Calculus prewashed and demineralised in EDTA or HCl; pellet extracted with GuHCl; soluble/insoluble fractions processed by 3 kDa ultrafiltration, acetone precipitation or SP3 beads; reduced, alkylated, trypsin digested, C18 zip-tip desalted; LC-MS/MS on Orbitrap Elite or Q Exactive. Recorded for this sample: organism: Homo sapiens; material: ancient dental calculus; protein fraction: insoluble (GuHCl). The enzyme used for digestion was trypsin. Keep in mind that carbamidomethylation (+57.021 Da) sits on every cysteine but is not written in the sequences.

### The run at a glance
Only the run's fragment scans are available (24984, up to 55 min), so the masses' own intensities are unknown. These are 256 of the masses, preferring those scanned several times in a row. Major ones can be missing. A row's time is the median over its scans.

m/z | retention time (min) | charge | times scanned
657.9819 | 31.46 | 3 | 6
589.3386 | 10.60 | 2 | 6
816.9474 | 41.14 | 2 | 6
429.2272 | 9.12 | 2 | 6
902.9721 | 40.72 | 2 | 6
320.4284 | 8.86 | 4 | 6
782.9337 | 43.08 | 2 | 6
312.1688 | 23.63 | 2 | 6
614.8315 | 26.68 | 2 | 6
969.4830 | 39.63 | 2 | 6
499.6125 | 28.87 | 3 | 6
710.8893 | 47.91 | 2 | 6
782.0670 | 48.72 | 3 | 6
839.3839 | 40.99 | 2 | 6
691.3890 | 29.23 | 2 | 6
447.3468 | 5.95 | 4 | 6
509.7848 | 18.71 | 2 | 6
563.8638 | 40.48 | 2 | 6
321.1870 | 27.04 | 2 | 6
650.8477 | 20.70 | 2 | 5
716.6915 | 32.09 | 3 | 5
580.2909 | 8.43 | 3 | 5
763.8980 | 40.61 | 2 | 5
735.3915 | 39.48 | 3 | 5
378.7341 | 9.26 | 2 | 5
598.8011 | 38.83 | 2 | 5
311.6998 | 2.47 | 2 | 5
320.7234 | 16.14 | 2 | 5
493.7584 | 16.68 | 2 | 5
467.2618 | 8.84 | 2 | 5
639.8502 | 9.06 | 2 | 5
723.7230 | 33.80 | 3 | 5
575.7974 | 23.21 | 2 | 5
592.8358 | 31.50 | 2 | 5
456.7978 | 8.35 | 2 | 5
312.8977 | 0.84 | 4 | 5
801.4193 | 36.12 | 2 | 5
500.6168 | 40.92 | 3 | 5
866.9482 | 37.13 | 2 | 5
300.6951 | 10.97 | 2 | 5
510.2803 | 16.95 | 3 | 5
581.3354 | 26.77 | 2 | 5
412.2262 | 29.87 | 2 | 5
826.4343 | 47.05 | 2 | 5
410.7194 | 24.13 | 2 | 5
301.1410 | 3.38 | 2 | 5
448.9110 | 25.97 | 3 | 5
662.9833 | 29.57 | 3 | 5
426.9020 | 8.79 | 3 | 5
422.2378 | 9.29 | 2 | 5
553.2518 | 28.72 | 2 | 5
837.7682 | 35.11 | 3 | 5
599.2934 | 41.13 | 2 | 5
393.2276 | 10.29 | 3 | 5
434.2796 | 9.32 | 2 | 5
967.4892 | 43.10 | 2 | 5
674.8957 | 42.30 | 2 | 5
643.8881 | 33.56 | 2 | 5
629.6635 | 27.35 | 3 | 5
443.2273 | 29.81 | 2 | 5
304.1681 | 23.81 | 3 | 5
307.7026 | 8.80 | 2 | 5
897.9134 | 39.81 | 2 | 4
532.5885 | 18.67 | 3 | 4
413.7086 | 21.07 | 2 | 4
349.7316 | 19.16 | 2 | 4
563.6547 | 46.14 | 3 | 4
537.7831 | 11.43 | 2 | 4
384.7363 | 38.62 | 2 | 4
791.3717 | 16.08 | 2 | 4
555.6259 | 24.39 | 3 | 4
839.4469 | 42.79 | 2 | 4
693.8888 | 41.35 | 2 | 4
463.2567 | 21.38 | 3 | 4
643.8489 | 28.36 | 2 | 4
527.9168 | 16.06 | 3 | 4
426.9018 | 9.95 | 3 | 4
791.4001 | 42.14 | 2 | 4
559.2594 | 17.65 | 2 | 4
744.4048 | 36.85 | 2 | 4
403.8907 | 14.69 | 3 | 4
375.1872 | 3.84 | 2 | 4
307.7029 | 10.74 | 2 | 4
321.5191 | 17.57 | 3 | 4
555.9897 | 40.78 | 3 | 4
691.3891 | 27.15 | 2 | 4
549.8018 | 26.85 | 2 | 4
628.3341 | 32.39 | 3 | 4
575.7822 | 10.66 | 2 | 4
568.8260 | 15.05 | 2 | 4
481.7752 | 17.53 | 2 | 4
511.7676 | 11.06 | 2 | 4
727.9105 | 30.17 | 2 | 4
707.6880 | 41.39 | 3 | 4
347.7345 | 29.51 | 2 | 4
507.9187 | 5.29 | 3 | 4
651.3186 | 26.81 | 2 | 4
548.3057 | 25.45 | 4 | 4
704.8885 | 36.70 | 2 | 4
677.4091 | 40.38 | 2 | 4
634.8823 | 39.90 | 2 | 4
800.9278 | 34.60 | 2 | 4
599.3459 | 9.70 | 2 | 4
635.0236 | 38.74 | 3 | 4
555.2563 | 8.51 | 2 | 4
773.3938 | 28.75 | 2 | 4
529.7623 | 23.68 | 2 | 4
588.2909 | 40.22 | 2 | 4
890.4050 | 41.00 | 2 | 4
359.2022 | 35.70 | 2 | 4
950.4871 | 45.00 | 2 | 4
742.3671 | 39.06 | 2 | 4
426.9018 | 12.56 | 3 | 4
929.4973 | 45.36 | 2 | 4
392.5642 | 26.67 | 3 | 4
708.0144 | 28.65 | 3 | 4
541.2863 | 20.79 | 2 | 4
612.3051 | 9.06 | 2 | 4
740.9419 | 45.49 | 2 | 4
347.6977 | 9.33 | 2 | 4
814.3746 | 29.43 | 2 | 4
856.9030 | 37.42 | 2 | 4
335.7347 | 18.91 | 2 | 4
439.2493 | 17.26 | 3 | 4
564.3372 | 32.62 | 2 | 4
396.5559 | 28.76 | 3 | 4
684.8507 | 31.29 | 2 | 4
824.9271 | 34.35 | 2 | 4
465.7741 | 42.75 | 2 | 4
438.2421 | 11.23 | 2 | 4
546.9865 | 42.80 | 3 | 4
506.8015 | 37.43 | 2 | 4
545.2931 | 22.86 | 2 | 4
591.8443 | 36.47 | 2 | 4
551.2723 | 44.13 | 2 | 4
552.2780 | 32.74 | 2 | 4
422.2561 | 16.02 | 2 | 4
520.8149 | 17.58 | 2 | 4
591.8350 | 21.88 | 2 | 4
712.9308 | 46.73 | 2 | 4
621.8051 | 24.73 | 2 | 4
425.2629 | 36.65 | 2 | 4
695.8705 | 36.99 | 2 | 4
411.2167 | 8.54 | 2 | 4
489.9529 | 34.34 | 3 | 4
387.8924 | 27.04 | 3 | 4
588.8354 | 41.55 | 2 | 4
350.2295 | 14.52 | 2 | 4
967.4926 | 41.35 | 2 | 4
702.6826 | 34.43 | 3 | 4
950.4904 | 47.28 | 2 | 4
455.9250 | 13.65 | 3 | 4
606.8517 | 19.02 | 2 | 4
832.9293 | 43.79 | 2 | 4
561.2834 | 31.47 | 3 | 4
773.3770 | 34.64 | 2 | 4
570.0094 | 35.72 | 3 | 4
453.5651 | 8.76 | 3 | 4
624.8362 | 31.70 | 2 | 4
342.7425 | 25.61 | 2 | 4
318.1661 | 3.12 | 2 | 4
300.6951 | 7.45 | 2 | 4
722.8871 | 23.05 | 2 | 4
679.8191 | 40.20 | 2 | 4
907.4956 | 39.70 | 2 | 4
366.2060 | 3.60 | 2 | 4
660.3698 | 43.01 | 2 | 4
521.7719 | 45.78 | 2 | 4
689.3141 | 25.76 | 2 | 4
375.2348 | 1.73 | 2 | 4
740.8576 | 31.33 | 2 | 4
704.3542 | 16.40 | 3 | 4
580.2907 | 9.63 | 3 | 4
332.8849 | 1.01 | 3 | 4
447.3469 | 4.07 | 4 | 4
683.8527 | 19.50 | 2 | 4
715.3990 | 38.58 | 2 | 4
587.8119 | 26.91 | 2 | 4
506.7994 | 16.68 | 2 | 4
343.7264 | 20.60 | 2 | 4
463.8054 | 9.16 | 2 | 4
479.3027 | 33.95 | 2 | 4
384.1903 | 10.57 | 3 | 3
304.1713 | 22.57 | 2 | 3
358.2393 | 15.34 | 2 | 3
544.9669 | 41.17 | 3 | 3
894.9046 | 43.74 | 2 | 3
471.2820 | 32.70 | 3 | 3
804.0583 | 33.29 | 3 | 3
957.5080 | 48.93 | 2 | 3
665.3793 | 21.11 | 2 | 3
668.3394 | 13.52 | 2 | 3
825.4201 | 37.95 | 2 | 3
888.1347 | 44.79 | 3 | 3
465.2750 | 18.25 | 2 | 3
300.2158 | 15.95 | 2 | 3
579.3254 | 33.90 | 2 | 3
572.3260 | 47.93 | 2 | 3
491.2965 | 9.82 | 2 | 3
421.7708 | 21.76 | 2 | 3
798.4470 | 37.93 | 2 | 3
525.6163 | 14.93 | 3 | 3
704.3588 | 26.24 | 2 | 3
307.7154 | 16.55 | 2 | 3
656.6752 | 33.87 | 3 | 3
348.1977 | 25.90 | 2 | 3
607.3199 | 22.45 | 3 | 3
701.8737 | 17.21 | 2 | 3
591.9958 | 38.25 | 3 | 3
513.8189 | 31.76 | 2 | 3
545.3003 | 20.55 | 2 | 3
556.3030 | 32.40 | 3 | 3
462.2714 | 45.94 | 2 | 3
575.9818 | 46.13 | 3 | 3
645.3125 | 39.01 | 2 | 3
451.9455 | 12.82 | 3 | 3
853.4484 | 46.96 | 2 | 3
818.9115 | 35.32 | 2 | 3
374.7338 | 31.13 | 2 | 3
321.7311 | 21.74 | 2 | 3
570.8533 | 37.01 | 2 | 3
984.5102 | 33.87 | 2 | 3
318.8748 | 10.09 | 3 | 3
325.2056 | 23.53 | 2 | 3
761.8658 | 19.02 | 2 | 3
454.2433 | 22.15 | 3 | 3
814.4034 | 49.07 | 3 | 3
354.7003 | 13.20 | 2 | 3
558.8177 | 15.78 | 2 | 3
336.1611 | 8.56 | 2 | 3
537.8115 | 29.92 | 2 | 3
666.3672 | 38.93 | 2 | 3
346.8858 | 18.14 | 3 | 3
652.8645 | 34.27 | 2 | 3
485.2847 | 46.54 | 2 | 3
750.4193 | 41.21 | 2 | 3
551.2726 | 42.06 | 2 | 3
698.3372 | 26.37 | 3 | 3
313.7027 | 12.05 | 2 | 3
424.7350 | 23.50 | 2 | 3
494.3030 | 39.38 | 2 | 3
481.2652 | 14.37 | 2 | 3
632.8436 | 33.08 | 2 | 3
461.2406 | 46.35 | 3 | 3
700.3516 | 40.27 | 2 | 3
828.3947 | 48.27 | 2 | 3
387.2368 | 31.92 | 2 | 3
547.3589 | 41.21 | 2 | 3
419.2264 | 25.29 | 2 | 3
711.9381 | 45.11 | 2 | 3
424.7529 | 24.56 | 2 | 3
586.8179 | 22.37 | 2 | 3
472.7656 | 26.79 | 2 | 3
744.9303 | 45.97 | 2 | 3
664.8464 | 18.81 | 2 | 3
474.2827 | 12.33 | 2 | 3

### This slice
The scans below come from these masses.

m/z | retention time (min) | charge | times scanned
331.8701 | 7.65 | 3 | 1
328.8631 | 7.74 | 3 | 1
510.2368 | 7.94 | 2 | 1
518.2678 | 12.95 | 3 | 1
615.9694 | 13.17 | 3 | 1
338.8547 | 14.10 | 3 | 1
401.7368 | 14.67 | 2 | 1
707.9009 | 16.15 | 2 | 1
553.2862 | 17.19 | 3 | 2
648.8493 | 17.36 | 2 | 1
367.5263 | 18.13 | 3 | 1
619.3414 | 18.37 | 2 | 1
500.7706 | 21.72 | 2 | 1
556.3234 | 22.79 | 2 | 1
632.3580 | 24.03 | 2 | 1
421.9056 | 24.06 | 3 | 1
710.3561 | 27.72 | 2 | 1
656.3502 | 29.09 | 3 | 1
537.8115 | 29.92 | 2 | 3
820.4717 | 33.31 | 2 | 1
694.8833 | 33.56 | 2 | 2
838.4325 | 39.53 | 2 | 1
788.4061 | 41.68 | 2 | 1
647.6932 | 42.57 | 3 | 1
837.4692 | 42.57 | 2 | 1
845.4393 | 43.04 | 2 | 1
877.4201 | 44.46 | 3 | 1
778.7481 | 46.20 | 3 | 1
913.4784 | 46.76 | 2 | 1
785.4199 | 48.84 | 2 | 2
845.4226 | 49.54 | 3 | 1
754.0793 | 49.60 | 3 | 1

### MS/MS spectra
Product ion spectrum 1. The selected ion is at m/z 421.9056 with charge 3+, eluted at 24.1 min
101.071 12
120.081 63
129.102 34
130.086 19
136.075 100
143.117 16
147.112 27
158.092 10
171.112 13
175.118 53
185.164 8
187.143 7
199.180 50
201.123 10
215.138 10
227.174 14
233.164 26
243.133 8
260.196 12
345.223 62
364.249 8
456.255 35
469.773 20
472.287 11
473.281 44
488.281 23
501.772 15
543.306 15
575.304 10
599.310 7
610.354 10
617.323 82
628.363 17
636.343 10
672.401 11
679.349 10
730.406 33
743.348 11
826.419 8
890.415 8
Sequence: KIEIGSYQGLR (probable)
Peak identities:
101.071 12 imm(Q)
120.081 63 unassigned
129.102 34 unassigned
130.086 19 unassigned
136.075 100 imm(Y)
143.117 16 unassigned
147.112 27 unassigned
158.092 10 y1-NH3
171.112 13 unassigned
175.118 53 y1
185.164 8 unassigned
187.143 7 unassigned
199.180 50 unassigned
201.123 10 unassigned
215.138 10 unassigned
227.174 14 unassigned
233.164 26 unassigned
243.133 8 unassigned
260.196 12 unassigned
345.223 62 y3
364.249 8 unassigned
456.255 35 y4-NH3
469.773 20 unassigned
472.287 11 unassigned
473.281 44 y4
488.281 23 unassigned
501.772 15 unassigned
543.306 15 unassigned
575.304 10 unassigned
599.310 7 unassigned
610.354 10 b6-H2O
617.323 82 unassigned
628.363 17 b6
636.343 10 y5
672.401 11 unassigned
679.349 10 unassigned
730.406 33 unassigned
743.348 11 unassigned
826.419 8 unassigned
890.415 8 unassigned

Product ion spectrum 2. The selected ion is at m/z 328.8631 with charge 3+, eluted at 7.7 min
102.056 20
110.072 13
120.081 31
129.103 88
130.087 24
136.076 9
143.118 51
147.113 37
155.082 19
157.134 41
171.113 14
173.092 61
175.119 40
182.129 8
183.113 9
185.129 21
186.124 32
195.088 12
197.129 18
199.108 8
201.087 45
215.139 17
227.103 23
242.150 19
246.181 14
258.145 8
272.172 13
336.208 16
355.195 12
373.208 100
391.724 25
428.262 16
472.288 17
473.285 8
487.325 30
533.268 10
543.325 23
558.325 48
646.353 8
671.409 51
Sequence: LAELGKPEK (likely) / IAELGKPEK (unlikely)
Peak identities, taking the likeliest candidate:
102.056 20 imm(E)
110.072 13 unassigned
120.081 31 unassigned
129.103 88 y1-H2O
130.087 24 y1-NH3
136.076 9 unassigned
143.118 51 unassigned
147.113 37 y1
155.082 19 unassigned
157.134 41 a2
171.113 14 unassigned
173.092 61 unassigned
175.119 40 unassigned
182.129 8 unassigned
183.113 9 unassigned
185.129 21 b2
186.124 32 unassigned
195.088 12 unassigned
197.129 18 unassigned
199.108 8 unassigned
201.087 45 unassigned
215.139 17 unassigned
227.103 23 unassigned
242.150 19 y4-H2O²⁺
246.181 14 unassigned
258.145 8 y2-H2O
272.172 13 unassigned
336.208 16 y6²⁺
355.195 12 y3-H2O
373.208 100 y3
391.724 25 y7-H2O²⁺
428.262 16 unassigned
472.288 17 unassigned
473.285 8 unassigned
487.325 30 unassigned
533.268 10 unassigned
543.325 23 unassigned
558.325 48 y5
646.353 8 unassigned
671.409 51 y6

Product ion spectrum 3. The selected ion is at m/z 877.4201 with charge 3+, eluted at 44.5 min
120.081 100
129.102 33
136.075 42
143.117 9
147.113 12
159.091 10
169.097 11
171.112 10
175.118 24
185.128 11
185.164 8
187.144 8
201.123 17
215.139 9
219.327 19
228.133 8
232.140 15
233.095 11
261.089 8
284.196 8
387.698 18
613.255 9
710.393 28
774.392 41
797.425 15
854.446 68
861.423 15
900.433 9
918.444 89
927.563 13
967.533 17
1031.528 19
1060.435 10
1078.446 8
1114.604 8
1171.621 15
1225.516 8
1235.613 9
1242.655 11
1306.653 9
Sequence: EMYDKPANEFVAGFIGSPAM[Oxidation]NLGR (probable)
Peak identities:
120.081 100 imm(F)
129.102 33 unassigned
136.075 42 imm(Y)
143.117 9 int. VA-CO
147.113 12 unassigned
159.091 10 unassigned
169.097 11 int. PA
171.112 10 int. VA
175.118 24 y1
185.128 11 unassigned
185.164 8 unassigned
187.144 8 unassigned
201.123 17 unassigned
215.139 9 unassigned
219.327 19 unassigned
228.133 8 int. NL
232.140 15 y2
233.095 11 a2
261.089 8 b2
284.196 8 unassigned
387.698 18 y7²⁺
613.255 9 unassigned
710.393 28 y7-CH4SO
774.392 41 y7
797.425 15 y8-CH4SO
854.446 68 y9-CH4SO
861.423 15 y8
900.433 9 y9-H2O
918.444 89 y9
927.563 13 unassigned
967.533 17 y10-CH4SO
1031.528 19 y10
1060.435 10 b9-H2O
1078.446 8 b9
1114.604 8 y11-CH4SO
1171.621 15 y12-CH4SO
1225.516 8 b10
1235.613 9 y12
1242.655 11 y13-CH4SO
1306.653 9 y13

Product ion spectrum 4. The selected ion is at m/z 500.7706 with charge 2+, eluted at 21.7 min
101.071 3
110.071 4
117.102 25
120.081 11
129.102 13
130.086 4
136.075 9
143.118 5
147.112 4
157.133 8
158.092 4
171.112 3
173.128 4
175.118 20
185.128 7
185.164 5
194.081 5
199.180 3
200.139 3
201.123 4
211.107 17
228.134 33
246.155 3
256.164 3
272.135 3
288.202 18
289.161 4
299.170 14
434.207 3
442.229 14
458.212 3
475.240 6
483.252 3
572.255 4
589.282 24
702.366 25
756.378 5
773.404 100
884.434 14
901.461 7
Sequence: VQAINWNR (confident)
Peak identities:
101.071 3 imm(Q)
110.071 4 unassigned
117.102 25 unassigned
120.081 11 unassigned
129.102 13 unassigned
130.086 4 unassigned
136.075 9 unassigned
143.118 5 unassigned
147.112 4 unassigned
157.133 8 int. AI-CO
158.092 4 y1-NH3
171.112 3 unassigned
173.128 4 unassigned
175.118 20 y1
185.128 7 int. AI
185.164 5 unassigned
194.081 5 unassigned
199.180 3 unassigned
200.139 3 a2
201.123 4 unassigned
211.107 17 b2-NH3
228.134 33 b2
246.155 3 unassigned
256.164 3 unassigned
272.135 3 y2-NH3
288.202 18 unassigned
289.161 4 y2
299.170 14 b3
434.207 3 unassigned
442.229 14 unassigned
458.212 3 y3-NH3
475.240 6 y3
483.252 3 unassigned
572.255 4 y4-NH3
589.282 24 y4
702.366 25 y5
756.378 5 y6-NH3
773.404 100 y6
884.434 14 y7-NH3
901.461 7 y7

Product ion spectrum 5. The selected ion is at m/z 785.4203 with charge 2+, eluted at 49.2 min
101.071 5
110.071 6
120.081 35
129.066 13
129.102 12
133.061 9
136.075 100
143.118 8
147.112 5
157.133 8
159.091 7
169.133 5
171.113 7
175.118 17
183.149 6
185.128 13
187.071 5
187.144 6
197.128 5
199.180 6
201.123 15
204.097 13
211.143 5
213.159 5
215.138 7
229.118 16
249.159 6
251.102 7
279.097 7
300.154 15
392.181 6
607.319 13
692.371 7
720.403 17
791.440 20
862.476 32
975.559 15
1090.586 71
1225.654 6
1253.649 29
Sequence: DLAVAHIAALDYLAGG (confident)
Peak identities:
101.071 5 int. AG-CO
110.071 6 imm(H)
120.081 35 unassigned
129.066 13 int. AG
129.102 12 unassigned
133.061 9 y2
136.075 100 imm(Y)
143.118 8 int. AV-CO
147.112 5 unassigned
157.133 8 int. LA-CO
159.091 7 unassigned
169.133 5 unassigned
171.113 7 int. AV
175.118 17 unassigned
183.149 6 unassigned
185.128 13 int. LA
187.071 5 unassigned
187.144 6 unassigned
197.128 5 unassigned
199.180 6 unassigned
201.123 15 a2
204.097 13 y3
211.143 5 unassigned
213.159 5 unassigned
215.138 7 unassigned
229.118 16 b2
249.159 6 unassigned
251.102 7 int. DY-CO
279.097 7 int. DY
300.154 15 b3
392.181 6 int. LDY
607.319 13 b6
692.371 7 unassigned
720.403 17 b7
791.440 20 b8
862.476 32 b9
975.559 15 b10
1090.586 71 b11
1225.654 6 a12
1253.649 29 b12

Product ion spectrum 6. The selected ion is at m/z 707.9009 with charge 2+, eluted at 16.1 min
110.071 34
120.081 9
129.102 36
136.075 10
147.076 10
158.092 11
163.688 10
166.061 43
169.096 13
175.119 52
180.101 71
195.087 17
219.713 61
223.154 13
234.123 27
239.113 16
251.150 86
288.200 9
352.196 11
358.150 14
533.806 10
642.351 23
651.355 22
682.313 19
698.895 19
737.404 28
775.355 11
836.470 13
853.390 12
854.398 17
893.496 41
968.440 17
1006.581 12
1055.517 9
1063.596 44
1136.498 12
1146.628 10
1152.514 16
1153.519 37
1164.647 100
Sequence: IHTGLGVSPQHLR (confident)
Peak identities:
110.071 34 imm(H)
120.081 9 unassigned
129.102 36 unassigned
136.075 10 unassigned
147.076 10 unassigned
158.092 11 y1-NH3
163.688 10 unassigned
166.061 43 unassigned
169.096 13 unassigned
175.119 52 y1
180.101 71 unassigned
195.087 17 unassigned
219.713 61 unassigned
223.154 13 a2
234.123 27 unassigned
239.113 16 int. HT
251.150 86 b2
288.200 9 y2
352.196 11 b3
358.150 14 unassigned
533.806 10 unassigned
642.351 23 y12-H2O²⁺
651.355 22 y12²⁺
682.313 19 unassigned
698.895 19 precursor-H2O²⁺
737.404 28 y6
775.355 11 unassigned
836.470 13 y7
853.390 12 unassigned
854.398 17 unassigned
893.496 41 y8
968.440 17 unassigned
1006.581 12 y9
1055.517 9 unassigned
1063.596 44 y10
1136.498 12 unassigned
1146.628 10 y11-H2O
1152.514 16 unassigned
1153.519 37 unassigned
1164.647 100 y11

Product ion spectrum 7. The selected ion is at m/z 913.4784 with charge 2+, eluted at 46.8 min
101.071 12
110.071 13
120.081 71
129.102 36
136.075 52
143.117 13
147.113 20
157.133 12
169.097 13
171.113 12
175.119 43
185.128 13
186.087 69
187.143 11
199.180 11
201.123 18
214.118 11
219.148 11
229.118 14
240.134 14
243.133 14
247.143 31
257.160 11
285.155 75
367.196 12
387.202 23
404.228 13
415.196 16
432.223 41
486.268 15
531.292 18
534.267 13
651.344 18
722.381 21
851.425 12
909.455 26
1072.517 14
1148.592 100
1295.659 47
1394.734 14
Sequence: ANVFVFPSLEAGNIGYK (confident)
Peak identities:
101.071 12 unassigned
110.071 13 unassigned
120.081 71 imm(F)
129.102 36 y1-H2O
136.075 52 imm(Y)
143.117 13 int. IG-CO
147.113 20 y1
157.133 12 unassigned
169.097 13 unassigned
171.113 12 int. IG
175.119 43 unassigned
185.128 13 unassigned
186.087 69 b2
187.143 11 unassigned
199.180 11 unassigned
201.123 18 int. SL
214.118 11 int. NV
219.148 11 int. VF-CO
229.118 14 unassigned
240.134 14 unassigned
243.133 14 int. LE
247.143 31 int. VF
257.160 11 a3
285.155 75 b3
367.196 12 y3
387.202 23 unassigned
404.228 13 a4
415.196 16 b4-NH3
432.223 41 b4
486.268 15 unassigned
531.292 18 b5
534.267 13 unassigned
651.344 18 y6
722.381 21 y7
851.425 12 y8
909.455 26 unassigned
1072.517 14 unassigned
1148.592 100 y11
1295.659 47 y12
1394.734 14 y13

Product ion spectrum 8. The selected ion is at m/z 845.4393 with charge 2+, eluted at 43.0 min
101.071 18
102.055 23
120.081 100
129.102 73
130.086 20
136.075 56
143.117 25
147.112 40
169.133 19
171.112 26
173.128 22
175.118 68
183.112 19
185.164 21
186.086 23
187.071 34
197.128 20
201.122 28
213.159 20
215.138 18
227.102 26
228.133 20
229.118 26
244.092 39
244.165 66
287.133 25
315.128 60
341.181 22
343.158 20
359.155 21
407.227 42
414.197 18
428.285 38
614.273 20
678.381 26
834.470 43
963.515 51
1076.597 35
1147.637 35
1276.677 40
Sequence: no peptide assigned

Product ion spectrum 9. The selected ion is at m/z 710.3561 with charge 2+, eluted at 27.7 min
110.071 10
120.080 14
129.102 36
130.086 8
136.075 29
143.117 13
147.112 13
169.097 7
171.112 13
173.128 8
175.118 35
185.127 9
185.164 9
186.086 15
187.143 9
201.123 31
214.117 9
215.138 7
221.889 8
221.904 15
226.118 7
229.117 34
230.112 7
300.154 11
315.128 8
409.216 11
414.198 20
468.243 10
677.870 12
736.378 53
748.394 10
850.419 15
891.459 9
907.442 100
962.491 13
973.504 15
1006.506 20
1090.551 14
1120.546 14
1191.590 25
Sequence: VEANVGNPMVAYR (confident)
Peak identities:
110.071 10 unassigned
120.080 14 unassigned
129.102 36 unassigned
130.086 8 unassigned
136.075 29 imm(Y)
143.117 13 int. VA-CO
147.112 13 unassigned
169.097 7 unassigned
171.112 13 int. VA
173.128 8 unassigned
175.118 35 y1
185.127 9 unassigned
185.164 9 unassigned
186.086 15 int. AN
187.143 9 unassigned
201.123 31 a2
214.117 9 int. NV
215.138 7 unassigned
221.889 8 unassigned
221.904 15 unassigned
226.118 7 unassigned
229.117 34 b2
230.112 7 unassigned
300.154 11 b3
315.128 8 int. EAN
409.216 11 y3
414.198 20 b4
468.243 10 unassigned
677.870 12 unassigned
736.378 53 y6
748.394 10 unassigned
850.419 15 y7
891.459 9 unassigned
907.442 100 y8
962.491 13 unassigned
973.504 15 unassigned
1006.506 20 y9
1090.551 14 unassigned
1120.546 14 y10
1191.590 25 y11

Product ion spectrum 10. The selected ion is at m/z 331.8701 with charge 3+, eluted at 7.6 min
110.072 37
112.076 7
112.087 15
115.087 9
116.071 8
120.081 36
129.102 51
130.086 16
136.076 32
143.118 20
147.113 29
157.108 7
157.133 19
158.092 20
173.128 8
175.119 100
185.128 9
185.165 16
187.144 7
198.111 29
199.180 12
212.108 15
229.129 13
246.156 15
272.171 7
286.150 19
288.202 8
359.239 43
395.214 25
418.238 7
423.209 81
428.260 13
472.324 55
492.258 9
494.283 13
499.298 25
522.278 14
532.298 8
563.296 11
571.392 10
Sequence: REHVLLAR (confident)
Peak identities:
110.072 37 imm(H)
112.076 7 unassigned
112.087 15 imm(R-NH3)
115.087 9 unassigned
116.071 8 unassigned
120.081 36 unassigned
129.102 51 unassigned
130.086 16 unassigned
136.076 32 unassigned
143.118 20 unassigned
147.113 29 unassigned
157.108 7 y1-H2O
157.133 19 int. LA-CO
158.092 20 y1-NH3
173.128 8 unassigned
175.119 100 y1
185.128 9 int. LA
185.165 16 unassigned
187.144 7 unassigned
198.111 29 unassigned
199.180 12 unassigned
212.108 15 b3²⁺
229.129 13 y2-NH3
246.156 15 y2
272.171 7 unassigned
286.150 19 b2
288.202 8 unassigned
359.239 43 y3
395.214 25 a3
418.238 7 unassigned
423.209 81 b3
428.260 13 unassigned
472.324 55 y4
492.258 9 unassigned
494.283 13 a4
499.298 25 unassigned
522.278 14 b4
532.298 8 unassigned
563.296 11 unassigned
571.392 10 y5

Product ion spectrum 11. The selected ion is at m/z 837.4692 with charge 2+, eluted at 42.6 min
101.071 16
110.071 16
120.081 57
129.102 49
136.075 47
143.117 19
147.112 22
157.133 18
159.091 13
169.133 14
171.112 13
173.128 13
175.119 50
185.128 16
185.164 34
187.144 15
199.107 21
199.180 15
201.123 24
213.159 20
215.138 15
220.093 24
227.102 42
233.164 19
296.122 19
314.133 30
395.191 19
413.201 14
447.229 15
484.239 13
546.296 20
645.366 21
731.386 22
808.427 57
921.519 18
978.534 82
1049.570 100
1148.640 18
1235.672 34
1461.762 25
Sequence: VLPESVAGLYVVGGASR (confident)
Peak identities:
101.071 16 unassigned
110.071 16 unassigned
120.081 57 unassigned
129.102 49 unassigned
136.075 47 imm(Y)
143.117 19 int. VA-CO
147.112 22 unassigned
157.133 18 unassigned
159.091 13 unassigned
169.133 14 unassigned
171.112 13 int. VA
173.128 13 unassigned
175.119 50 y1
185.128 16 unassigned
185.164 34 a2
187.144 15 unassigned
199.107 21 int. PE-CO
199.180 15 unassigned
201.123 24 unassigned
213.159 20 b2
215.138 15 unassigned
220.093 24 unassigned
227.102 42 int. PE
233.164 19 unassigned
296.122 19 int. PES-H2O
314.133 30 int. PES
395.191 19 unassigned
413.201 14 int. PESV
447.229 15 y5
484.239 13 int. PESVA
546.296 20 y6
645.366 21 y7
731.386 22 y15²⁺
808.427 57 y8
921.519 18 y9
978.534 82 y10
1049.570 100 y11
1148.640 18 y12
1235.672 34 y13
1461.762 25 y15

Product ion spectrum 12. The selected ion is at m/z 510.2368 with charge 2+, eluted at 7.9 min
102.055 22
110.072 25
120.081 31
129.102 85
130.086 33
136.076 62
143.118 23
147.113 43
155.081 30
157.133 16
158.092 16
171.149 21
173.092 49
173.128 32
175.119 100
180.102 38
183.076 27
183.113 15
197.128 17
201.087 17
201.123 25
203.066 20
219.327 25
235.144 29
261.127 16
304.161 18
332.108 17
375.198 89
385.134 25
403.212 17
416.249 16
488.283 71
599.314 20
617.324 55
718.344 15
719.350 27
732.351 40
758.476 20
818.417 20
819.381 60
Sequence: EASDEIAER (confident)
Peak identities:
102.055 22 a1
110.072 25 unassigned
120.081 31 unassigned
129.102 85 unassigned
130.086 33 unassigned
136.076 62 unassigned
143.118 23 unassigned
147.113 43 unassigned
155.081 30 unassigned
157.133 16 unassigned
158.092 16 y1-NH3
171.149 21 unassigned
173.092 49 a2
173.128 32 unassigned
175.119 100 y1
180.102 38 unassigned
183.076 27 b2-H2O
183.113 15 unassigned
197.128 17 unassigned
201.087 17 b2
201.123 25 unassigned
203.066 20 int. SD
219.327 25 unassigned
235.144 29 unassigned
261.127 16 unassigned
304.161 18 y2
332.108 17 int. SDE
375.198 89 y3
385.134 25 b4-H2O
403.212 17 unassigned
416.249 16 unassigned
488.283 71 y4
599.314 20 y5-H2O
617.324 55 y5
718.344 15 unassigned
719.350 27 unassigned
732.351 40 y6
758.476 20 unassigned
818.417 20 unassigned
819.381 60 y7

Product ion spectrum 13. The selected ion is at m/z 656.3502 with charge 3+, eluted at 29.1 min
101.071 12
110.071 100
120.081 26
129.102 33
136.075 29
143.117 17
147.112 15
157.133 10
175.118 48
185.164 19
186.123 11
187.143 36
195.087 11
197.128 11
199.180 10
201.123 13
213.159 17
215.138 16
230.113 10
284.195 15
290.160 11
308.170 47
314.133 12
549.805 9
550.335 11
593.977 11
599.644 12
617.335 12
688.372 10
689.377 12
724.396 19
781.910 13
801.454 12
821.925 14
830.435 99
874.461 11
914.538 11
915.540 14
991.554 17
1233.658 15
Sequence: LGHPDTLNQGEFK[Methyl]ELVR (unlikely) / LGHPDTLNQGE[Methyl]FKELVR (unlikely) / LGHPDTLNQGEFKE[Methyl]LVR (unlikely)
Peak identities, taking the likeliest candidate:
101.071 12 imm(Q)
110.071 100 imm(H)
120.081 26 imm(F)
129.102 33 unassigned
136.075 29 unassigned
143.117 17 a2
147.112 15 unassigned
157.133 10 unassigned
175.118 48 y1
185.164 19 int. LV-CO
186.123 11 unassigned
187.143 36 int. TL-CO
195.087 11 int. GH
197.128 11 int. TL-H2O
199.180 10 unassigned
201.123 13 unassigned
213.159 17 int. LV
215.138 16 int. TL
230.113 10 unassigned
284.195 15 unassigned
290.160 11 b3-H2O
308.170 47 b3
314.133 12 int. PDT
549.805 9 unassigned
550.335 11 unassigned
593.977 11 unassigned
599.644 12 y15³⁺
617.335 12 y10²⁺
688.372 10 unassigned
689.377 12 unassigned
724.396 19 y12²⁺
781.910 13 y13²⁺
801.454 12 unassigned
821.925 14 y14-NH3²⁺
830.435 99 y14²⁺
874.461 11 unassigned
914.538 11 unassigned
915.540 14 unassigned
991.554 17 y8
1233.658 15 y10

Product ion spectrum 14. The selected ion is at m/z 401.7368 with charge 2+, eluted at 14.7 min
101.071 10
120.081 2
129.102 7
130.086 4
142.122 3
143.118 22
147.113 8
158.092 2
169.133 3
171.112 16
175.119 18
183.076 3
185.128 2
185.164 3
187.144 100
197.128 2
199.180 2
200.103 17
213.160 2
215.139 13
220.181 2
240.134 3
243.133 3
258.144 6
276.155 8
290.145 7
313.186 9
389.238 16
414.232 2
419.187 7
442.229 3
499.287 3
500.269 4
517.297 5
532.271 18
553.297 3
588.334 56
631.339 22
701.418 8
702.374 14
Sequence: TLAQLEK (confident)
Peak identities:
101.071 10 imm(Q)
120.081 2 unassigned
129.102 7 y1-H2O
130.086 4 y1-NH3
142.122 3 unassigned
143.118 22 unassigned
147.113 8 y1
158.092 2 unassigned
169.133 3 unassigned
171.112 16 unassigned
175.119 18 unassigned
183.076 3 unassigned
185.128 2 int. LA
185.164 3 unassigned
187.144 100 a2
197.128 2 b2-H2O
199.180 2 unassigned
200.103 17 int. AQ
213.160 2 unassigned
215.139 13 b2
220.181 2 unassigned
240.134 3 unassigned
243.133 3 int. LE
258.144 6 y2-H2O
276.155 8 y2
290.145 7 unassigned
313.186 9 int. LAQ
389.238 16 y3
414.232 2 b4
419.187 7 unassigned
442.229 3 int. AQLE
499.287 3 y4-H2O
500.269 4 y4-NH3
517.297 5 y4
532.271 18 unassigned
553.297 3 unassigned
588.334 56 y5
631.339 22 unassigned
701.418 8 y6
702.374 14 unassigned

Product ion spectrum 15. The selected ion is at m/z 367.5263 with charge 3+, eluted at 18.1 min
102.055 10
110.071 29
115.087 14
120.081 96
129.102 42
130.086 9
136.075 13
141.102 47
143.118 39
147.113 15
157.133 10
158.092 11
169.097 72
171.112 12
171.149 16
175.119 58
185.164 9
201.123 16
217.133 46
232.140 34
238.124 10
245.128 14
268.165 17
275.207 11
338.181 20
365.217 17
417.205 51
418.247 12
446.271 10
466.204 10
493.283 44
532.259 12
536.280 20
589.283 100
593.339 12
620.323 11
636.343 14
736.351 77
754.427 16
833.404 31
Sequence: PAVPFGGHYR (confident)
Peak identities:
102.055 10 unassigned
110.071 29 imm(H)
115.087 14 unassigned
120.081 96 imm(F)
129.102 42 unassigned
130.086 9 unassigned
136.075 13 imm(Y)
141.102 47 a2
143.118 39 int. AV-CO
147.113 15 unassigned
157.133 10 unassigned
158.092 11 y1-NH3
169.097 72 b2
171.112 12 int. AV
171.149 16 unassigned
175.119 58 y1
185.164 9 unassigned
201.123 16 unassigned
217.133 46 int. PF-CO
232.140 34 unassigned
238.124 10 y3²⁺
245.128 14 int. PF
268.165 17 b3
275.207 11 unassigned
338.181 20 y2
365.217 17 b4
417.205 51 y7²⁺
418.247 12 unassigned
446.271 10 unassigned
466.204 10 unassigned
493.283 44 unassigned
532.259 12 y4
536.280 20 unassigned
589.283 100 y5
593.339 12 unassigned
620.323 11 unassigned
636.343 14 unassigned
736.351 77 y6
754.427 16 unassigned
833.404 31 y7

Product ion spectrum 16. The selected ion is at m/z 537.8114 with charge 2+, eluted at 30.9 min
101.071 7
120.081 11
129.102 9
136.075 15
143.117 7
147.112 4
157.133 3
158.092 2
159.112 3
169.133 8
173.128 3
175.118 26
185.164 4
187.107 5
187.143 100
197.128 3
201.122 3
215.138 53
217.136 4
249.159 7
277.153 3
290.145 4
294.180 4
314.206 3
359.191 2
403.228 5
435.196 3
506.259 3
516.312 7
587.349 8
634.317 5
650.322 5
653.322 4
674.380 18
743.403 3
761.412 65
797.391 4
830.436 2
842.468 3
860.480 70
Sequence: TLVSSALIDR (confident)
Peak identities:
101.071 7 unassigned
120.081 11 unassigned
129.102 9 unassigned
136.075 15 unassigned
143.117 7 unassigned
147.112 4 unassigned
157.133 3 unassigned
158.092 2 y1-NH3
159.112 3 int. VS-CO
169.133 8 unassigned
173.128 3 unassigned
175.118 26 y1
185.164 4 unassigned
187.107 5 int. VS
187.143 100 a2
197.128 3 b2-H2O
201.122 3 unassigned
215.138 53 b2
217.136 4 unassigned
249.159 7 unassigned
277.153 3 unassigned
290.145 4 y2
294.180 4 y5²⁺
314.206 3 b3
359.191 2 int. SSAL
403.228 5 y3
435.196 3 unassigned
506.259 3 unassigned
516.312 7 y4
587.349 8 y5
634.317 5 unassigned
650.322 5 unassigned
653.322 4 unassigned
674.380 18 y6
743.403 3 y7-H2O
761.412 65 y7
797.391 4 unassigned
830.436 2 unassigned
842.468 3 y8-H2O
860.480 70 y8

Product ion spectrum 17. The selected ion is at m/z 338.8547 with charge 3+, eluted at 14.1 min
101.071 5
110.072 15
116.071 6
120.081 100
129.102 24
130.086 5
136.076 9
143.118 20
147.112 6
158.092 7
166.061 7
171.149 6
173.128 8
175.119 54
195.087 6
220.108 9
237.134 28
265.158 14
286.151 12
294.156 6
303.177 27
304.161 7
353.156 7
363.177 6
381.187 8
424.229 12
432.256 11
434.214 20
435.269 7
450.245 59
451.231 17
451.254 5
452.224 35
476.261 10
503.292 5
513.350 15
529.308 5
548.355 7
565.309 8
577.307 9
Sequence: VHGSALFQR (confident)
Peak identities:
101.071 5 imm(Q)
110.072 15 imm(H)
116.071 6 unassigned
120.081 100 imm(F)
129.102 24 unassigned
130.086 5 unassigned
136.076 9 unassigned
143.118 20 unassigned
147.112 6 unassigned
158.092 7 y1-NH3
166.061 7 unassigned
171.149 6 unassigned
173.128 8 unassigned
175.119 54 y1
195.087 6 int. HG
220.108 9 unassigned
237.134 28 b2
265.158 14 unassigned
286.151 12 y2-NH3
294.156 6 b3
303.177 27 y2
304.161 7 unassigned
353.156 7 int. HGSA
363.177 6 b4-H2O
381.187 8 b4
424.229 12 a5
432.256 11 unassigned
434.214 20 b5-H2O
435.269 7 unassigned
450.245 59 y3
451.231 17 unassigned
451.254 5 unassigned
452.224 35 b5
476.261 10 unassigned
503.292 5 unassigned
513.350 15 unassigned
529.308 5 unassigned
548.355 7 unassigned
565.309 8 b6
577.307 9 unassigned

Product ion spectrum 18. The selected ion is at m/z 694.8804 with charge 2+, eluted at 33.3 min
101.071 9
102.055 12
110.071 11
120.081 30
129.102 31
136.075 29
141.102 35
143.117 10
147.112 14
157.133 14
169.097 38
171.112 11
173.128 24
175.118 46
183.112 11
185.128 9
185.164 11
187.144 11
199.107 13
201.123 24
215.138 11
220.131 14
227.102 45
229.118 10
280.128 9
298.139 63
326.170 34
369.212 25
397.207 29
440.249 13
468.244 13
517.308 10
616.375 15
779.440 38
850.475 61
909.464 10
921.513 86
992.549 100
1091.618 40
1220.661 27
Sequence: APEVAAAYVQTLR (confident)
Peak identities:
101.071 9 imm(Q)
102.055 12 imm(E)
110.071 11 unassigned
120.081 30 unassigned
129.102 31 unassigned
136.075 29 imm(Y)
141.102 35 a2
143.117 10 int. VA-CO
147.112 14 unassigned
157.133 14 unassigned
169.097 38 b2
171.112 11 int. VA
173.128 24 unassigned
175.118 46 y1
183.112 11 unassigned
185.128 9 unassigned
185.164 11 unassigned
187.144 11 int. TL-CO
199.107 13 int. PE-CO
201.123 24 int. EV-CO
215.138 11 int. TL
220.131 14 unassigned
227.102 45 int. PE
229.118 10 int. EV
280.128 9 b3-H2O
298.139 63 b3
326.170 34 int. PEV
369.212 25 a4
397.207 29 b4
440.249 13 a5
468.244 13 b5
517.308 10 y4
616.375 15 y5
779.440 38 y6
850.475 61 y7
909.464 10 unassigned
921.513 86 y8
992.549 100 y9
1091.618 40 y10
1220.661 27 y11

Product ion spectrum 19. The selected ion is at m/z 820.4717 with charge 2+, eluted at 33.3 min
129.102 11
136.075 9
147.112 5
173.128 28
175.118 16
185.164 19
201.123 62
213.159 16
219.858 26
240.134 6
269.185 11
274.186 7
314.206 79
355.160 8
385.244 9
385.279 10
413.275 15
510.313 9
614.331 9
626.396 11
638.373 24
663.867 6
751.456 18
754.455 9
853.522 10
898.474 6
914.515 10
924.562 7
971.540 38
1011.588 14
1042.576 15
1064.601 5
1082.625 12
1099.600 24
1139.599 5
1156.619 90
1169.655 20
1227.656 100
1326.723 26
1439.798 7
Sequence: SILVAGGAGYIGAHVVR (confident)
Peak identities:
129.102 11 unassigned
136.075 9 imm(Y)
147.112 5 unassigned
173.128 28 a2
175.118 16 y1
185.164 19 int. LV-CO
201.123 62 b2
213.159 16 int. LV
219.858 26 unassigned
240.134 6 unassigned
269.185 11 unassigned
274.186 7 y2
314.206 79 b3
355.160 8 unassigned
385.244 9 unassigned
385.279 10 a4
413.275 15 b4
510.313 9 y4
614.331 9 y13²⁺
626.396 11 unassigned
638.373 24 y6
663.867 6 y14²⁺
751.456 18 y7
754.455 9 unassigned
853.522 10 unassigned
898.474 6 unassigned
914.515 10 y8
924.562 7 unassigned
971.540 38 y9
1011.588 14 unassigned
1042.576 15 y10
1064.601 5 unassigned
1082.625 12 unassigned
1099.600 24 y11
1139.599 5 y12-NH3
1156.619 90 y12
1169.655 20 unassigned
1227.656 100 y13
1326.723 26 y14
1439.798 7 y15

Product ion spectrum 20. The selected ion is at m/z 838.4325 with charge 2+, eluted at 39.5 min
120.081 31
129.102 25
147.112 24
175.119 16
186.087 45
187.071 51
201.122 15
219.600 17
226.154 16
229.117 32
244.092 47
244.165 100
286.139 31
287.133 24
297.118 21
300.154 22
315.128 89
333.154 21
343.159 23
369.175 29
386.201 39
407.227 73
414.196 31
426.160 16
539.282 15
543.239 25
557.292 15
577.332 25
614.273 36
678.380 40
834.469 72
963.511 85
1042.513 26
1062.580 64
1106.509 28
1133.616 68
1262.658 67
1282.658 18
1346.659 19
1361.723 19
Sequence: AGGEVEAVEGVTGLYPK (confident)
Peak identities:
120.081 31 unassigned
129.102 25 y1-H2O
147.112 24 y1
175.119 16 unassigned
186.087 45 b3
187.071 51 int. GE
201.122 15 int. VT
219.600 17 unassigned
226.154 16 y2-H2O
229.117 32 int. EV
244.092 47 int. GGE
244.165 100 y2
286.139 31 int. GEV
287.133 24 a4
297.118 21 b4-H2O
300.154 22 int. VEA
315.128 89 b4
333.154 21 unassigned
343.159 23 int. GGEV
369.175 29 unassigned
386.201 39 a5
407.227 73 y3
414.196 31 b5
426.160 16 unassigned
539.282 15 unassigned
543.239 25 b6
557.292 15 unassigned
577.332 25 y5
614.273 36 b7
678.380 40 y6
834.469 72 y8
963.511 85 y9
1042.513 26 unassigned
1062.580 64 y10
1106.509 28 unassigned
1133.616 68 y11
1262.658 67 y12
1282.658 18 unassigned
1346.659 19 unassigned
1361.723 19 y13

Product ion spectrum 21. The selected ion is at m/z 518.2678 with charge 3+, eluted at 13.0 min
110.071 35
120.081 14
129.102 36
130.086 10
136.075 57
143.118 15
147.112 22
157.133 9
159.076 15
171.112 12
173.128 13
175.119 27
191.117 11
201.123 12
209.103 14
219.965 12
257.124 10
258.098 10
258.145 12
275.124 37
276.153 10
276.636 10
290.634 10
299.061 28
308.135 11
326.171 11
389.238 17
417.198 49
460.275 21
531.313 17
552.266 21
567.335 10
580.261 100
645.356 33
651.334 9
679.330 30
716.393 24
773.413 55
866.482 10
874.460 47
Sequence: HHANYVGGANAALEK isolated at M+1 (probable)
Peak identities:
110.071 35 imm(H)
120.081 14 unassigned
129.102 36 y1-H2O
130.086 10 y1-NH3
136.075 57 imm(Y)
143.118 15 unassigned
147.112 22 y1
157.133 9 unassigned
159.076 15 unassigned
171.112 12 unassigned
173.128 13 unassigned
175.119 27 unassigned
191.117 11 unassigned
201.123 12 unassigned
209.103 14 unassigned
219.965 12 unassigned
257.124 10 int. ANA
258.098 10 unassigned
258.145 12 y2-H2O
275.124 37 b2
276.153 10 y2
276.636 10 unassigned
290.634 10 unassigned
299.061 28 unassigned
308.135 11 unassigned
326.171 11 unassigned
389.238 17 y3
417.198 49 unassigned
460.275 21 y4
531.313 17 y5
552.266 21 unassigned
567.335 10 unassigned
580.261 100 unassigned
645.356 33 y6
651.334 9 unassigned
679.330 30 unassigned
716.393 24 y7
773.413 55 y8
866.482 10 unassigned
874.460 47 unassigned

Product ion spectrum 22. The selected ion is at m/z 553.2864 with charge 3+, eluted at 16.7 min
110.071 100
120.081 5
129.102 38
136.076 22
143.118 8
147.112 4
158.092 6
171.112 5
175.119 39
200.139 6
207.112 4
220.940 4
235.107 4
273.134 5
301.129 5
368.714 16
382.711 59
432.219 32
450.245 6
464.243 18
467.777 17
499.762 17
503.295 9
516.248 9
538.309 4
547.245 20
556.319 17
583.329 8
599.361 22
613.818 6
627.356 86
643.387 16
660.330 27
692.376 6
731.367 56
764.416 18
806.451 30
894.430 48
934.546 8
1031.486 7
Sequence: RAINTAHYALDAADR (confident)
Peak identities:
110.071 100 imm(H)
120.081 5 unassigned
129.102 38 unassigned
136.076 22 imm(Y)
143.118 8 unassigned
147.112 4 unassigned
158.092 6 y1-NH3
171.112 5 unassigned
175.119 39 y1
200.139 6 unassigned
207.112 4 int. YA-CO
220.940 4 unassigned
235.107 4 int. YA
273.134 5 int. HY-CO
301.129 5 int. HY
368.714 16 unassigned
382.711 59 b7²⁺
432.219 32 y4
450.245 6 unassigned
464.243 18 b8²⁺
467.777 17 unassigned
499.762 17 b9²⁺
503.295 9 unassigned
516.248 9 y9²⁺
538.309 4 b5-H2O
547.245 20 y5
556.319 17 b5
583.329 8 unassigned
599.361 22 a6
613.818 6 b11²⁺
627.356 86 b6
643.387 16 unassigned
660.330 27 y6
692.376 6 unassigned
731.367 56 y7
764.416 18 b7
806.451 30 unassigned
894.430 48 y8
934.546 8 unassigned
1031.486 7 y9

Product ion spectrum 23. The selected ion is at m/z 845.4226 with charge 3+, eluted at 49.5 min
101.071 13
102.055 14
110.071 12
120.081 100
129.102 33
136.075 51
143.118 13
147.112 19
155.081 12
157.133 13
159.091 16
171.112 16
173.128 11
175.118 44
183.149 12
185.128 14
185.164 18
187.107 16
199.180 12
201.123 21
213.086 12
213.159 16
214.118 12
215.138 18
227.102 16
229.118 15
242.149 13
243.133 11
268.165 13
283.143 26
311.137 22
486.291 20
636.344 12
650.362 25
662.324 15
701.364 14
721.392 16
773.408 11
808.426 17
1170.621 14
Sequence: YFVPGLLDGSVGFGGEESAGASFLR isolated at M+2 (possible)
Peak identities:
101.071 13 unassigned
102.055 14 imm(E)
110.071 12 unassigned
120.081 100 imm(F)
129.102 33 unassigned
136.075 51 imm(Y)
143.118 13 unassigned
147.112 19 unassigned
155.081 12 unassigned
157.133 13 unassigned
159.091 16 unassigned
171.112 16 unassigned
173.128 11 unassigned
175.118 44 y1
183.149 12 unassigned
185.128 14 unassigned
185.164 18 unassigned
187.107 16 unassigned
199.180 12 unassigned
201.123 21 unassigned
213.086 12 unassigned
213.159 16 unassigned
214.118 12 unassigned
215.138 18 unassigned
227.102 16 unassigned
229.118 15 unassigned
242.149 13 unassigned
243.133 11 unassigned
268.165 13 int. PGL
283.143 26 a2
311.137 22 b2
486.291 20 unassigned
636.344 12 unassigned
650.362 25 y6
662.324 15 unassigned
701.364 14 unassigned
721.392 16 y7
773.408 11 unassigned
808.426 17 y8
1170.621 14 unassigned

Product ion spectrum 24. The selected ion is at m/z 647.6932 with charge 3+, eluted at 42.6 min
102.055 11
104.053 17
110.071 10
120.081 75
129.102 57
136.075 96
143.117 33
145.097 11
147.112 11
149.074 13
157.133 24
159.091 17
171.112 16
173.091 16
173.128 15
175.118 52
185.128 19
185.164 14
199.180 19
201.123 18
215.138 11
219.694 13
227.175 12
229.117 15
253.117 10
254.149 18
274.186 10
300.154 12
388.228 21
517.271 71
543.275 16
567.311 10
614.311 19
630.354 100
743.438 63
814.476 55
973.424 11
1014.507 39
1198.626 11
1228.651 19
Sequence: ATVEALKDGEIALLENVR (confident)
Peak identities:
102.055 11 imm(E)
104.053 17 unassigned
110.071 10 unassigned
120.081 75 unassigned
129.102 57 unassigned
136.075 96 unassigned
143.117 33 unassigned
145.097 11 a2
147.112 11 unassigned
149.074 13 unassigned
157.133 24 int. AL-CO
159.091 17 unassigned
171.112 16 unassigned
173.091 16 b2
173.128 15 int. TV-CO
175.118 52 y1
185.128 19 int. AL
185.164 14 unassigned
199.180 19 int. LL-CO
201.123 18 int. TV
215.138 11 unassigned
219.694 13 unassigned
227.175 12 int. LL
229.117 15 int. VE
253.117 10 unassigned
254.149 18 b3-H2O
274.186 10 y2
300.154 12 int. VEA
388.228 21 y3
517.271 71 y4
543.275 16 unassigned
567.311 10 b6-H2O
614.311 19 unassigned
630.354 100 y5
743.438 63 y6
814.476 55 y7
973.424 11 unassigned
1014.507 39 b10
1198.626 11 b12
1228.651 19 y11

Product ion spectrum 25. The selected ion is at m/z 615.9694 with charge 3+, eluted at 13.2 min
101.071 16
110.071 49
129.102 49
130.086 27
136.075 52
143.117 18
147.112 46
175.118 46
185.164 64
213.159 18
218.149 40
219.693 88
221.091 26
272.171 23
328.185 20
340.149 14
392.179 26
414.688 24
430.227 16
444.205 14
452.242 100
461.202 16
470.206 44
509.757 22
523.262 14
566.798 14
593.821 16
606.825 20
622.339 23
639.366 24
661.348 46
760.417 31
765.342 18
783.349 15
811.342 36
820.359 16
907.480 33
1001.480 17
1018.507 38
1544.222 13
Sequence: YGAHGTSHQFVSQEVAK (confident)
Peak identities:
101.071 16 imm(Q)
110.071 49 imm(H)
129.102 49 y1-H2O
130.086 27 y1-NH3
136.075 52 imm(Y)
143.117 18 unassigned
147.112 46 y1
175.118 46 unassigned
185.164 64 unassigned
213.159 18 unassigned
218.149 40 y2
219.693 88 unassigned
221.091 26 b2
272.171 23 unassigned
328.185 20 unassigned
340.149 14 unassigned
392.179 26 unassigned
414.688 24 unassigned
430.227 16 unassigned
444.205 14 int. VSQE
452.242 100 unassigned
461.202 16 b9-H2O²⁺
470.206 44 b9²⁺
509.757 22 y9-NH3²⁺
523.262 14 unassigned
566.798 14 unassigned
593.821 16 unassigned
606.825 20 unassigned
622.339 23 unassigned
639.366 24 unassigned
661.348 46 y6
760.417 31 y7
765.342 18 b14²⁺
783.349 15 a8
811.342 36 b8
820.359 16 unassigned
907.480 33 y8
1001.480 17 unassigned
1018.507 38 y9-NH3
1544.222 13 unassigned

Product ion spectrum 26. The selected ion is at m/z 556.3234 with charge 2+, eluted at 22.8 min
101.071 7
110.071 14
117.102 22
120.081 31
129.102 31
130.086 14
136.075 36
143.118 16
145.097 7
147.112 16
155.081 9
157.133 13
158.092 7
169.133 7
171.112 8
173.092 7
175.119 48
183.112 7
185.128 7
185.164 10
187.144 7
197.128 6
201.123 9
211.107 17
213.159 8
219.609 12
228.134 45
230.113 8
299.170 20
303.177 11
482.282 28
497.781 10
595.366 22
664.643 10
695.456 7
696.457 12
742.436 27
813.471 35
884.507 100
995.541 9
Sequence: VQAAFIGLHR (confident)
Peak identities:
101.071 7 imm(Q)
110.071 14 imm(H)
117.102 22 unassigned
120.081 31 imm(F)
129.102 31 unassigned
130.086 14 unassigned
136.075 36 unassigned
143.118 16 int. IG-CO
145.097 7 unassigned
147.112 16 unassigned
155.081 9 unassigned
157.133 13 unassigned
158.092 7 y1-NH3
169.133 7 unassigned
171.112 8 int. IG
173.092 7 unassigned
175.119 48 y1
183.112 7 unassigned
185.128 7 unassigned
185.164 10 unassigned
187.144 7 unassigned
197.128 6 unassigned
201.123 9 unassigned
211.107 17 b2-NH3
213.159 8 unassigned
219.609 12 unassigned
228.134 45 b2
230.113 8 unassigned
299.170 20 b3
303.177 11 unassigned
482.282 28 y4
497.781 10 unassigned
595.366 22 y5
664.643 10 unassigned
695.456 7 unassigned
696.457 12 unassigned
742.436 27 y6
813.471 35 y7
884.507 100 y8
995.541 9 y9-NH3

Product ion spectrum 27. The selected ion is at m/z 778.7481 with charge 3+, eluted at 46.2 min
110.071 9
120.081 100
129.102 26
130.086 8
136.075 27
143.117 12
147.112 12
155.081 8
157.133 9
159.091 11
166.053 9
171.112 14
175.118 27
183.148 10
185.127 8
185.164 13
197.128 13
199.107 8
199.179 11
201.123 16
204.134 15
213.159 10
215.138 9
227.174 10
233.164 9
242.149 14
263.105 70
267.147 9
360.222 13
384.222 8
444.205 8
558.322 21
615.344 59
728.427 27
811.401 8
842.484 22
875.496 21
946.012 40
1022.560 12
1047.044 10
Sequence: AGLSDPNRPLGSFFFLGPTGVGK (possible) / AGLSDPNRPIGSFFFLGPTGVGK (possible)
Peak identities, taking the likeliest candidate:
110.071 9 unassigned
120.081 100 imm(F)
129.102 26 y1-H2O
130.086 8 y1-NH3
136.075 27 unassigned
143.117 12 int. GL-CO
147.112 12 y1
155.081 8 int. GP
157.133 9 unassigned
159.091 11 unassigned
166.053 9 unassigned
171.112 14 int. GL
175.118 27 unassigned
183.148 10 unassigned
185.127 8 unassigned
185.164 13 unassigned
197.128 13 unassigned
199.107 8 int. PT
199.179 11 unassigned
201.123 16 int. LS
204.134 15 y2
213.159 10 unassigned
215.138 9 unassigned
227.174 10 unassigned
233.164 9 unassigned
242.149 14 b3
263.105 70 unassigned
267.147 9 unassigned
360.222 13 y4
384.222 8 unassigned
444.205 8 b5
558.322 21 y6
615.344 59 y7
728.427 27 y8
811.401 8 b8
842.484 22 unassigned
875.496 21 y9
946.012 40 y18²⁺
1022.560 12 y10
1047.044 10 y20²⁺

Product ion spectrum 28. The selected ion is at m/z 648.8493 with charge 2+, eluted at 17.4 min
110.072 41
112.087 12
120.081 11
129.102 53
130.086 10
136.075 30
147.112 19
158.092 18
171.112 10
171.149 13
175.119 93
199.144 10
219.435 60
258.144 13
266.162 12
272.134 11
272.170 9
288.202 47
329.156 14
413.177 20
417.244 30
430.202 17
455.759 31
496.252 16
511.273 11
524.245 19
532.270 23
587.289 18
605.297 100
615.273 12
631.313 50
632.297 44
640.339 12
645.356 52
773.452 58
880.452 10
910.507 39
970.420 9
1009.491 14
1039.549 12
Sequence: SGLEHKIDELR (confident)
Peak identities:
110.072 41 imm(H)
112.087 12 imm(R-NH3)
120.081 11 unassigned
129.102 53 unassigned
130.086 10 unassigned
136.075 30 unassigned
147.112 19 unassigned
158.092 18 y1-NH3
171.112 10 int. GL
171.149 13 unassigned
175.119 93 y1
199.144 10 unassigned
219.435 60 unassigned
258.144 13 b3
266.162 12 int. HK
272.134 11 unassigned
272.170 9 unassigned
288.202 47 y2
329.156 14 unassigned
413.177 20 unassigned
417.244 30 y3
430.202 17 unassigned
455.759 31 y7²⁺
496.252 16 a5
511.273 11 y8-H2O²⁺
524.245 19 b5
532.270 23 y4
587.289 18 unassigned
605.297 100 unassigned
615.273 12 unassigned
631.313 50 unassigned
632.297 44 unassigned
640.339 12 precursor-NH3²⁺
645.356 52 y5
773.452 58 y6
880.452 10 b8
910.507 39 y7
970.420 9 unassigned
1009.491 14 b9
1039.549 12 y8

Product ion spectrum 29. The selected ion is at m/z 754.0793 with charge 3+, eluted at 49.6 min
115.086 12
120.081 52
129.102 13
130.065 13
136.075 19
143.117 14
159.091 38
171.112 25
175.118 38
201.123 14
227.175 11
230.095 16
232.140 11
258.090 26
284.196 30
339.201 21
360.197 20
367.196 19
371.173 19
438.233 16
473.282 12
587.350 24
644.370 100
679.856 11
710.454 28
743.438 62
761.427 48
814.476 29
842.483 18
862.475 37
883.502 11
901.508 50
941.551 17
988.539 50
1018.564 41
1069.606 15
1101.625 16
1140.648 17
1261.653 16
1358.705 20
Sequence: VALLTAGGFAPCLSSAVGGLIER isolated at M+1 (confident)
Peak identities:
115.086 12 unassigned
120.081 52 imm(F)
129.102 13 unassigned
130.065 13 unassigned
136.075 19 unassigned
143.117 14 a2
159.091 38 unassigned
171.112 25 b2
175.118 38 y1
201.123 14 int. LS
227.175 11 int. LL
230.095 16 int. PC-CO
232.140 11 unassigned
258.090 26 int. PC
284.196 30 b3
339.201 21 unassigned
360.197 20 unassigned
367.196 19 unassigned
371.173 19 int. PCL
438.233 16 unassigned
473.282 12 unassigned
587.350 24 y5
644.370 100 y6
679.856 11 y13²⁺
710.454 28 unassigned
743.438 62 y7
761.427 48 unassigned
814.476 29 y8
842.483 18 unassigned
862.475 37 unassigned
883.502 11 b10-H2O
901.508 50 b10
941.551 17 unassigned
988.539 50 y10
1018.564 41 unassigned
1069.606 15 unassigned
1101.625 16 y11
1140.648 17 unassigned
1261.653 16 y12
1358.705 20 b14

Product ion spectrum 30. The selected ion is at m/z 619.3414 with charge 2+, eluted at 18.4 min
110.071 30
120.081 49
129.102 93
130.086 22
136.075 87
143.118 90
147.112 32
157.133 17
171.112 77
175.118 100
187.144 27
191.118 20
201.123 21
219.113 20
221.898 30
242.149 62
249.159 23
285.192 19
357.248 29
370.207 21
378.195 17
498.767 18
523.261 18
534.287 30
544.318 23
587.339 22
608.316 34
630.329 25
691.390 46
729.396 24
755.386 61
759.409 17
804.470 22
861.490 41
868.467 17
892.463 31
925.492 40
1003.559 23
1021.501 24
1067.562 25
Sequence: AVAAGIFGTKM[Oxidation]R (confident)
Peak identities:
110.071 30 unassigned
120.081 49 imm(F)
129.102 93 unassigned
130.086 22 unassigned
136.075 87 unassigned
143.118 90 a2
147.112 32 unassigned
157.133 17 unassigned
171.112 77 b2
175.118 100 y1
187.144 27 unassigned
191.118 20 unassigned
201.123 21 unassigned
219.113 20 unassigned
221.898 30 unassigned
242.149 62 b3
249.159 23 unassigned
285.192 19 unassigned
357.248 29 unassigned
370.207 21 b5
378.195 17 y6²⁺
498.767 18 y9²⁺
523.261 18 unassigned
534.287 30 y10²⁺
544.318 23 y5-CH4SO
587.339 22 precursor-CH4SO²⁺
608.316 34 y5
630.329 25 unassigned
691.390 46 y6-CH4SO
729.396 24 unassigned
755.386 61 y6
759.409 17 unassigned
804.470 22 y7-CH4SO
861.490 41 y8-CH4SO
868.467 17 y7
892.463 31 unassigned
925.492 40 y8
1003.559 23 y10-CH4SO
1021.501 24 unassigned
1067.562 25 y10

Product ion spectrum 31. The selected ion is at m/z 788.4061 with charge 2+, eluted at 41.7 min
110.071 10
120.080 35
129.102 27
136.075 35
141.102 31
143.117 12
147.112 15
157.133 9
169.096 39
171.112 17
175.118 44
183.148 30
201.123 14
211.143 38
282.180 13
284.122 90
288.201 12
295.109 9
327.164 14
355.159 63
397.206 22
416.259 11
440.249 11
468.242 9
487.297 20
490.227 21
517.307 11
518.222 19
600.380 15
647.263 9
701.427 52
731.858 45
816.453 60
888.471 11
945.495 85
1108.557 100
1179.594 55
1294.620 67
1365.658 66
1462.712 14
Sequence: IPADAYEDTLAQLR (confident)
Peak identities:
110.071 10 unassigned
120.080 35 unassigned
129.102 27 unassigned
136.075 35 imm(Y)
141.102 31 int. PA-CO
143.117 12 unassigned
147.112 15 unassigned
157.133 9 unassigned
169.096 39 int. PA
171.112 17 unassigned
175.118 44 y1
183.148 30 a2
201.123 14 unassigned
211.143 38 b2
282.180 13 b3
284.122 90 int. PAD
288.201 12 y2
295.109 9 unassigned
327.164 14 unassigned
355.159 63 int. PADA
397.206 22 b4
416.259 11 y3
440.249 11 a5
468.242 9 b5
487.297 20 y4
490.227 21 unassigned
517.307 11 unassigned
518.222 19 int. PADAY
600.380 15 y5
647.263 9 int. PADAYE
701.427 52 y6
731.858 45 y13²⁺
816.453 60 y7
888.471 11 unassigned
945.495 85 y8
1108.557 100 y9
1179.594 55 y10
1294.620 67 y11
1365.658 66 y12
1462.712 14 y13

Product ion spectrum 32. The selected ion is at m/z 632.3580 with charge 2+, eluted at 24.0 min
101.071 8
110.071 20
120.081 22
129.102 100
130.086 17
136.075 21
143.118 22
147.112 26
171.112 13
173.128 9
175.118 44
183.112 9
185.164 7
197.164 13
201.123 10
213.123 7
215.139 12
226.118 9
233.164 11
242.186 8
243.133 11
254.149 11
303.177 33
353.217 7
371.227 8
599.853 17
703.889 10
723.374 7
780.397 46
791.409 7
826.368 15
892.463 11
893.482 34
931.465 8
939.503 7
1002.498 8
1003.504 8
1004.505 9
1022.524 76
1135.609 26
Sequence: KIEIGSYQGLR (confident)
Peak identities:
101.071 8 imm(Q)
110.071 20 unassigned
120.081 22 unassigned
129.102 100 unassigned
130.086 17 unassigned
136.075 21 imm(Y)
143.118 22 unassigned
147.112 26 unassigned
171.112 13 unassigned
173.128 9 unassigned
175.118 44 y1
183.112 9 unassigned
185.164 7 unassigned
197.164 13 unassigned
201.123 10 unassigned
213.123 7 unassigned
215.139 12 unassigned
226.118 9 unassigned
233.164 11 unassigned
242.186 8 b2
243.133 11 unassigned
254.149 11 unassigned
303.177 33 unassigned
353.217 7 b3-H2O
371.227 8 b3
599.853 17 unassigned
703.889 10 unassigned
723.374 7 y6
780.397 46 y7
791.409 7 unassigned
826.368 15 unassigned
892.463 11 unassigned
893.482 34 y8
931.465 8 unassigned
939.503 7 unassigned
1002.498 8 unassigned
1003.504 8 unassigned
1004.505 9 y9-H2O
1022.524 76 y9
1135.609 26 y10

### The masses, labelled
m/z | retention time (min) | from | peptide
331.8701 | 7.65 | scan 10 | REHVLLAR
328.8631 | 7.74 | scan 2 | LAELGKPEK (I or L uncertain)
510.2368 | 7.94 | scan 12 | EASDEIAER
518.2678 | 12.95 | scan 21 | HHANYVGGANAALEK isolated at M+1
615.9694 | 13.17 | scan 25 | YGAHGTSHQFVSQEVAK
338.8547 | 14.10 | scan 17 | VHGSALFQR
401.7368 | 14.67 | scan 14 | TLAQLEK
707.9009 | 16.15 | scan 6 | IHTGLGVSPQHLR
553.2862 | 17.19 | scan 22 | RAINTAHYALDAADR
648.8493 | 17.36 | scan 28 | SGLEHKIDELR
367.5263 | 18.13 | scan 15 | PAVPFGGHYR
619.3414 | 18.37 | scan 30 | AVAAGIFGTKM[Oxidation]R
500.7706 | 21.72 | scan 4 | VQAINWNR
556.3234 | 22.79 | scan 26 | VQAAFIGLHR
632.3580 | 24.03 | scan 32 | KIEIGSYQGLR
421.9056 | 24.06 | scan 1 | KIEIGSYQGLR
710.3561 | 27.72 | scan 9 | VEANVGNPMVAYR
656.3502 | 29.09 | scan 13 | LGHPDTLNQGEFK[Methyl]ELVR (only a guess)
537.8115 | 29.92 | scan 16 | TLVSSALIDR
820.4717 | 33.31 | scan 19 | SILVAGGAGYIGAHVVR
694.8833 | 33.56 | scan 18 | APEVAAAYVQTLR
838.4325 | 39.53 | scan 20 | AGGEVEAVEGVTGLYPK
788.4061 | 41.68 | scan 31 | IPADAYEDTLAQLR
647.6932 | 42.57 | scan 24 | ATVEALKDGEIALLENVR
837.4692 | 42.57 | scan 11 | VLPESVAGLYVVGGASR
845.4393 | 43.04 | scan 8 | unassigned
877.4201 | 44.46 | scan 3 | EMYDKPANEFVAGFIGSPAM[Oxidation]NLGR
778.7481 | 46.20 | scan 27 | AGLSDPNRPLGSFFFLGPTGVGK (I or L uncertain)
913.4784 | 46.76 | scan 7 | ANVFVFPSLEAGNIGYK
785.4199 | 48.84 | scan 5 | DLAVAHIAALDYLAGG
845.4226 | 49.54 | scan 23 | YFVPGLLDGSVGFGGEESAGASFLR isolated at M+2 (uncertain)
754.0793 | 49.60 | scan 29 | VALLTAGGFAPCLSSAVGGLIER isolated at M+1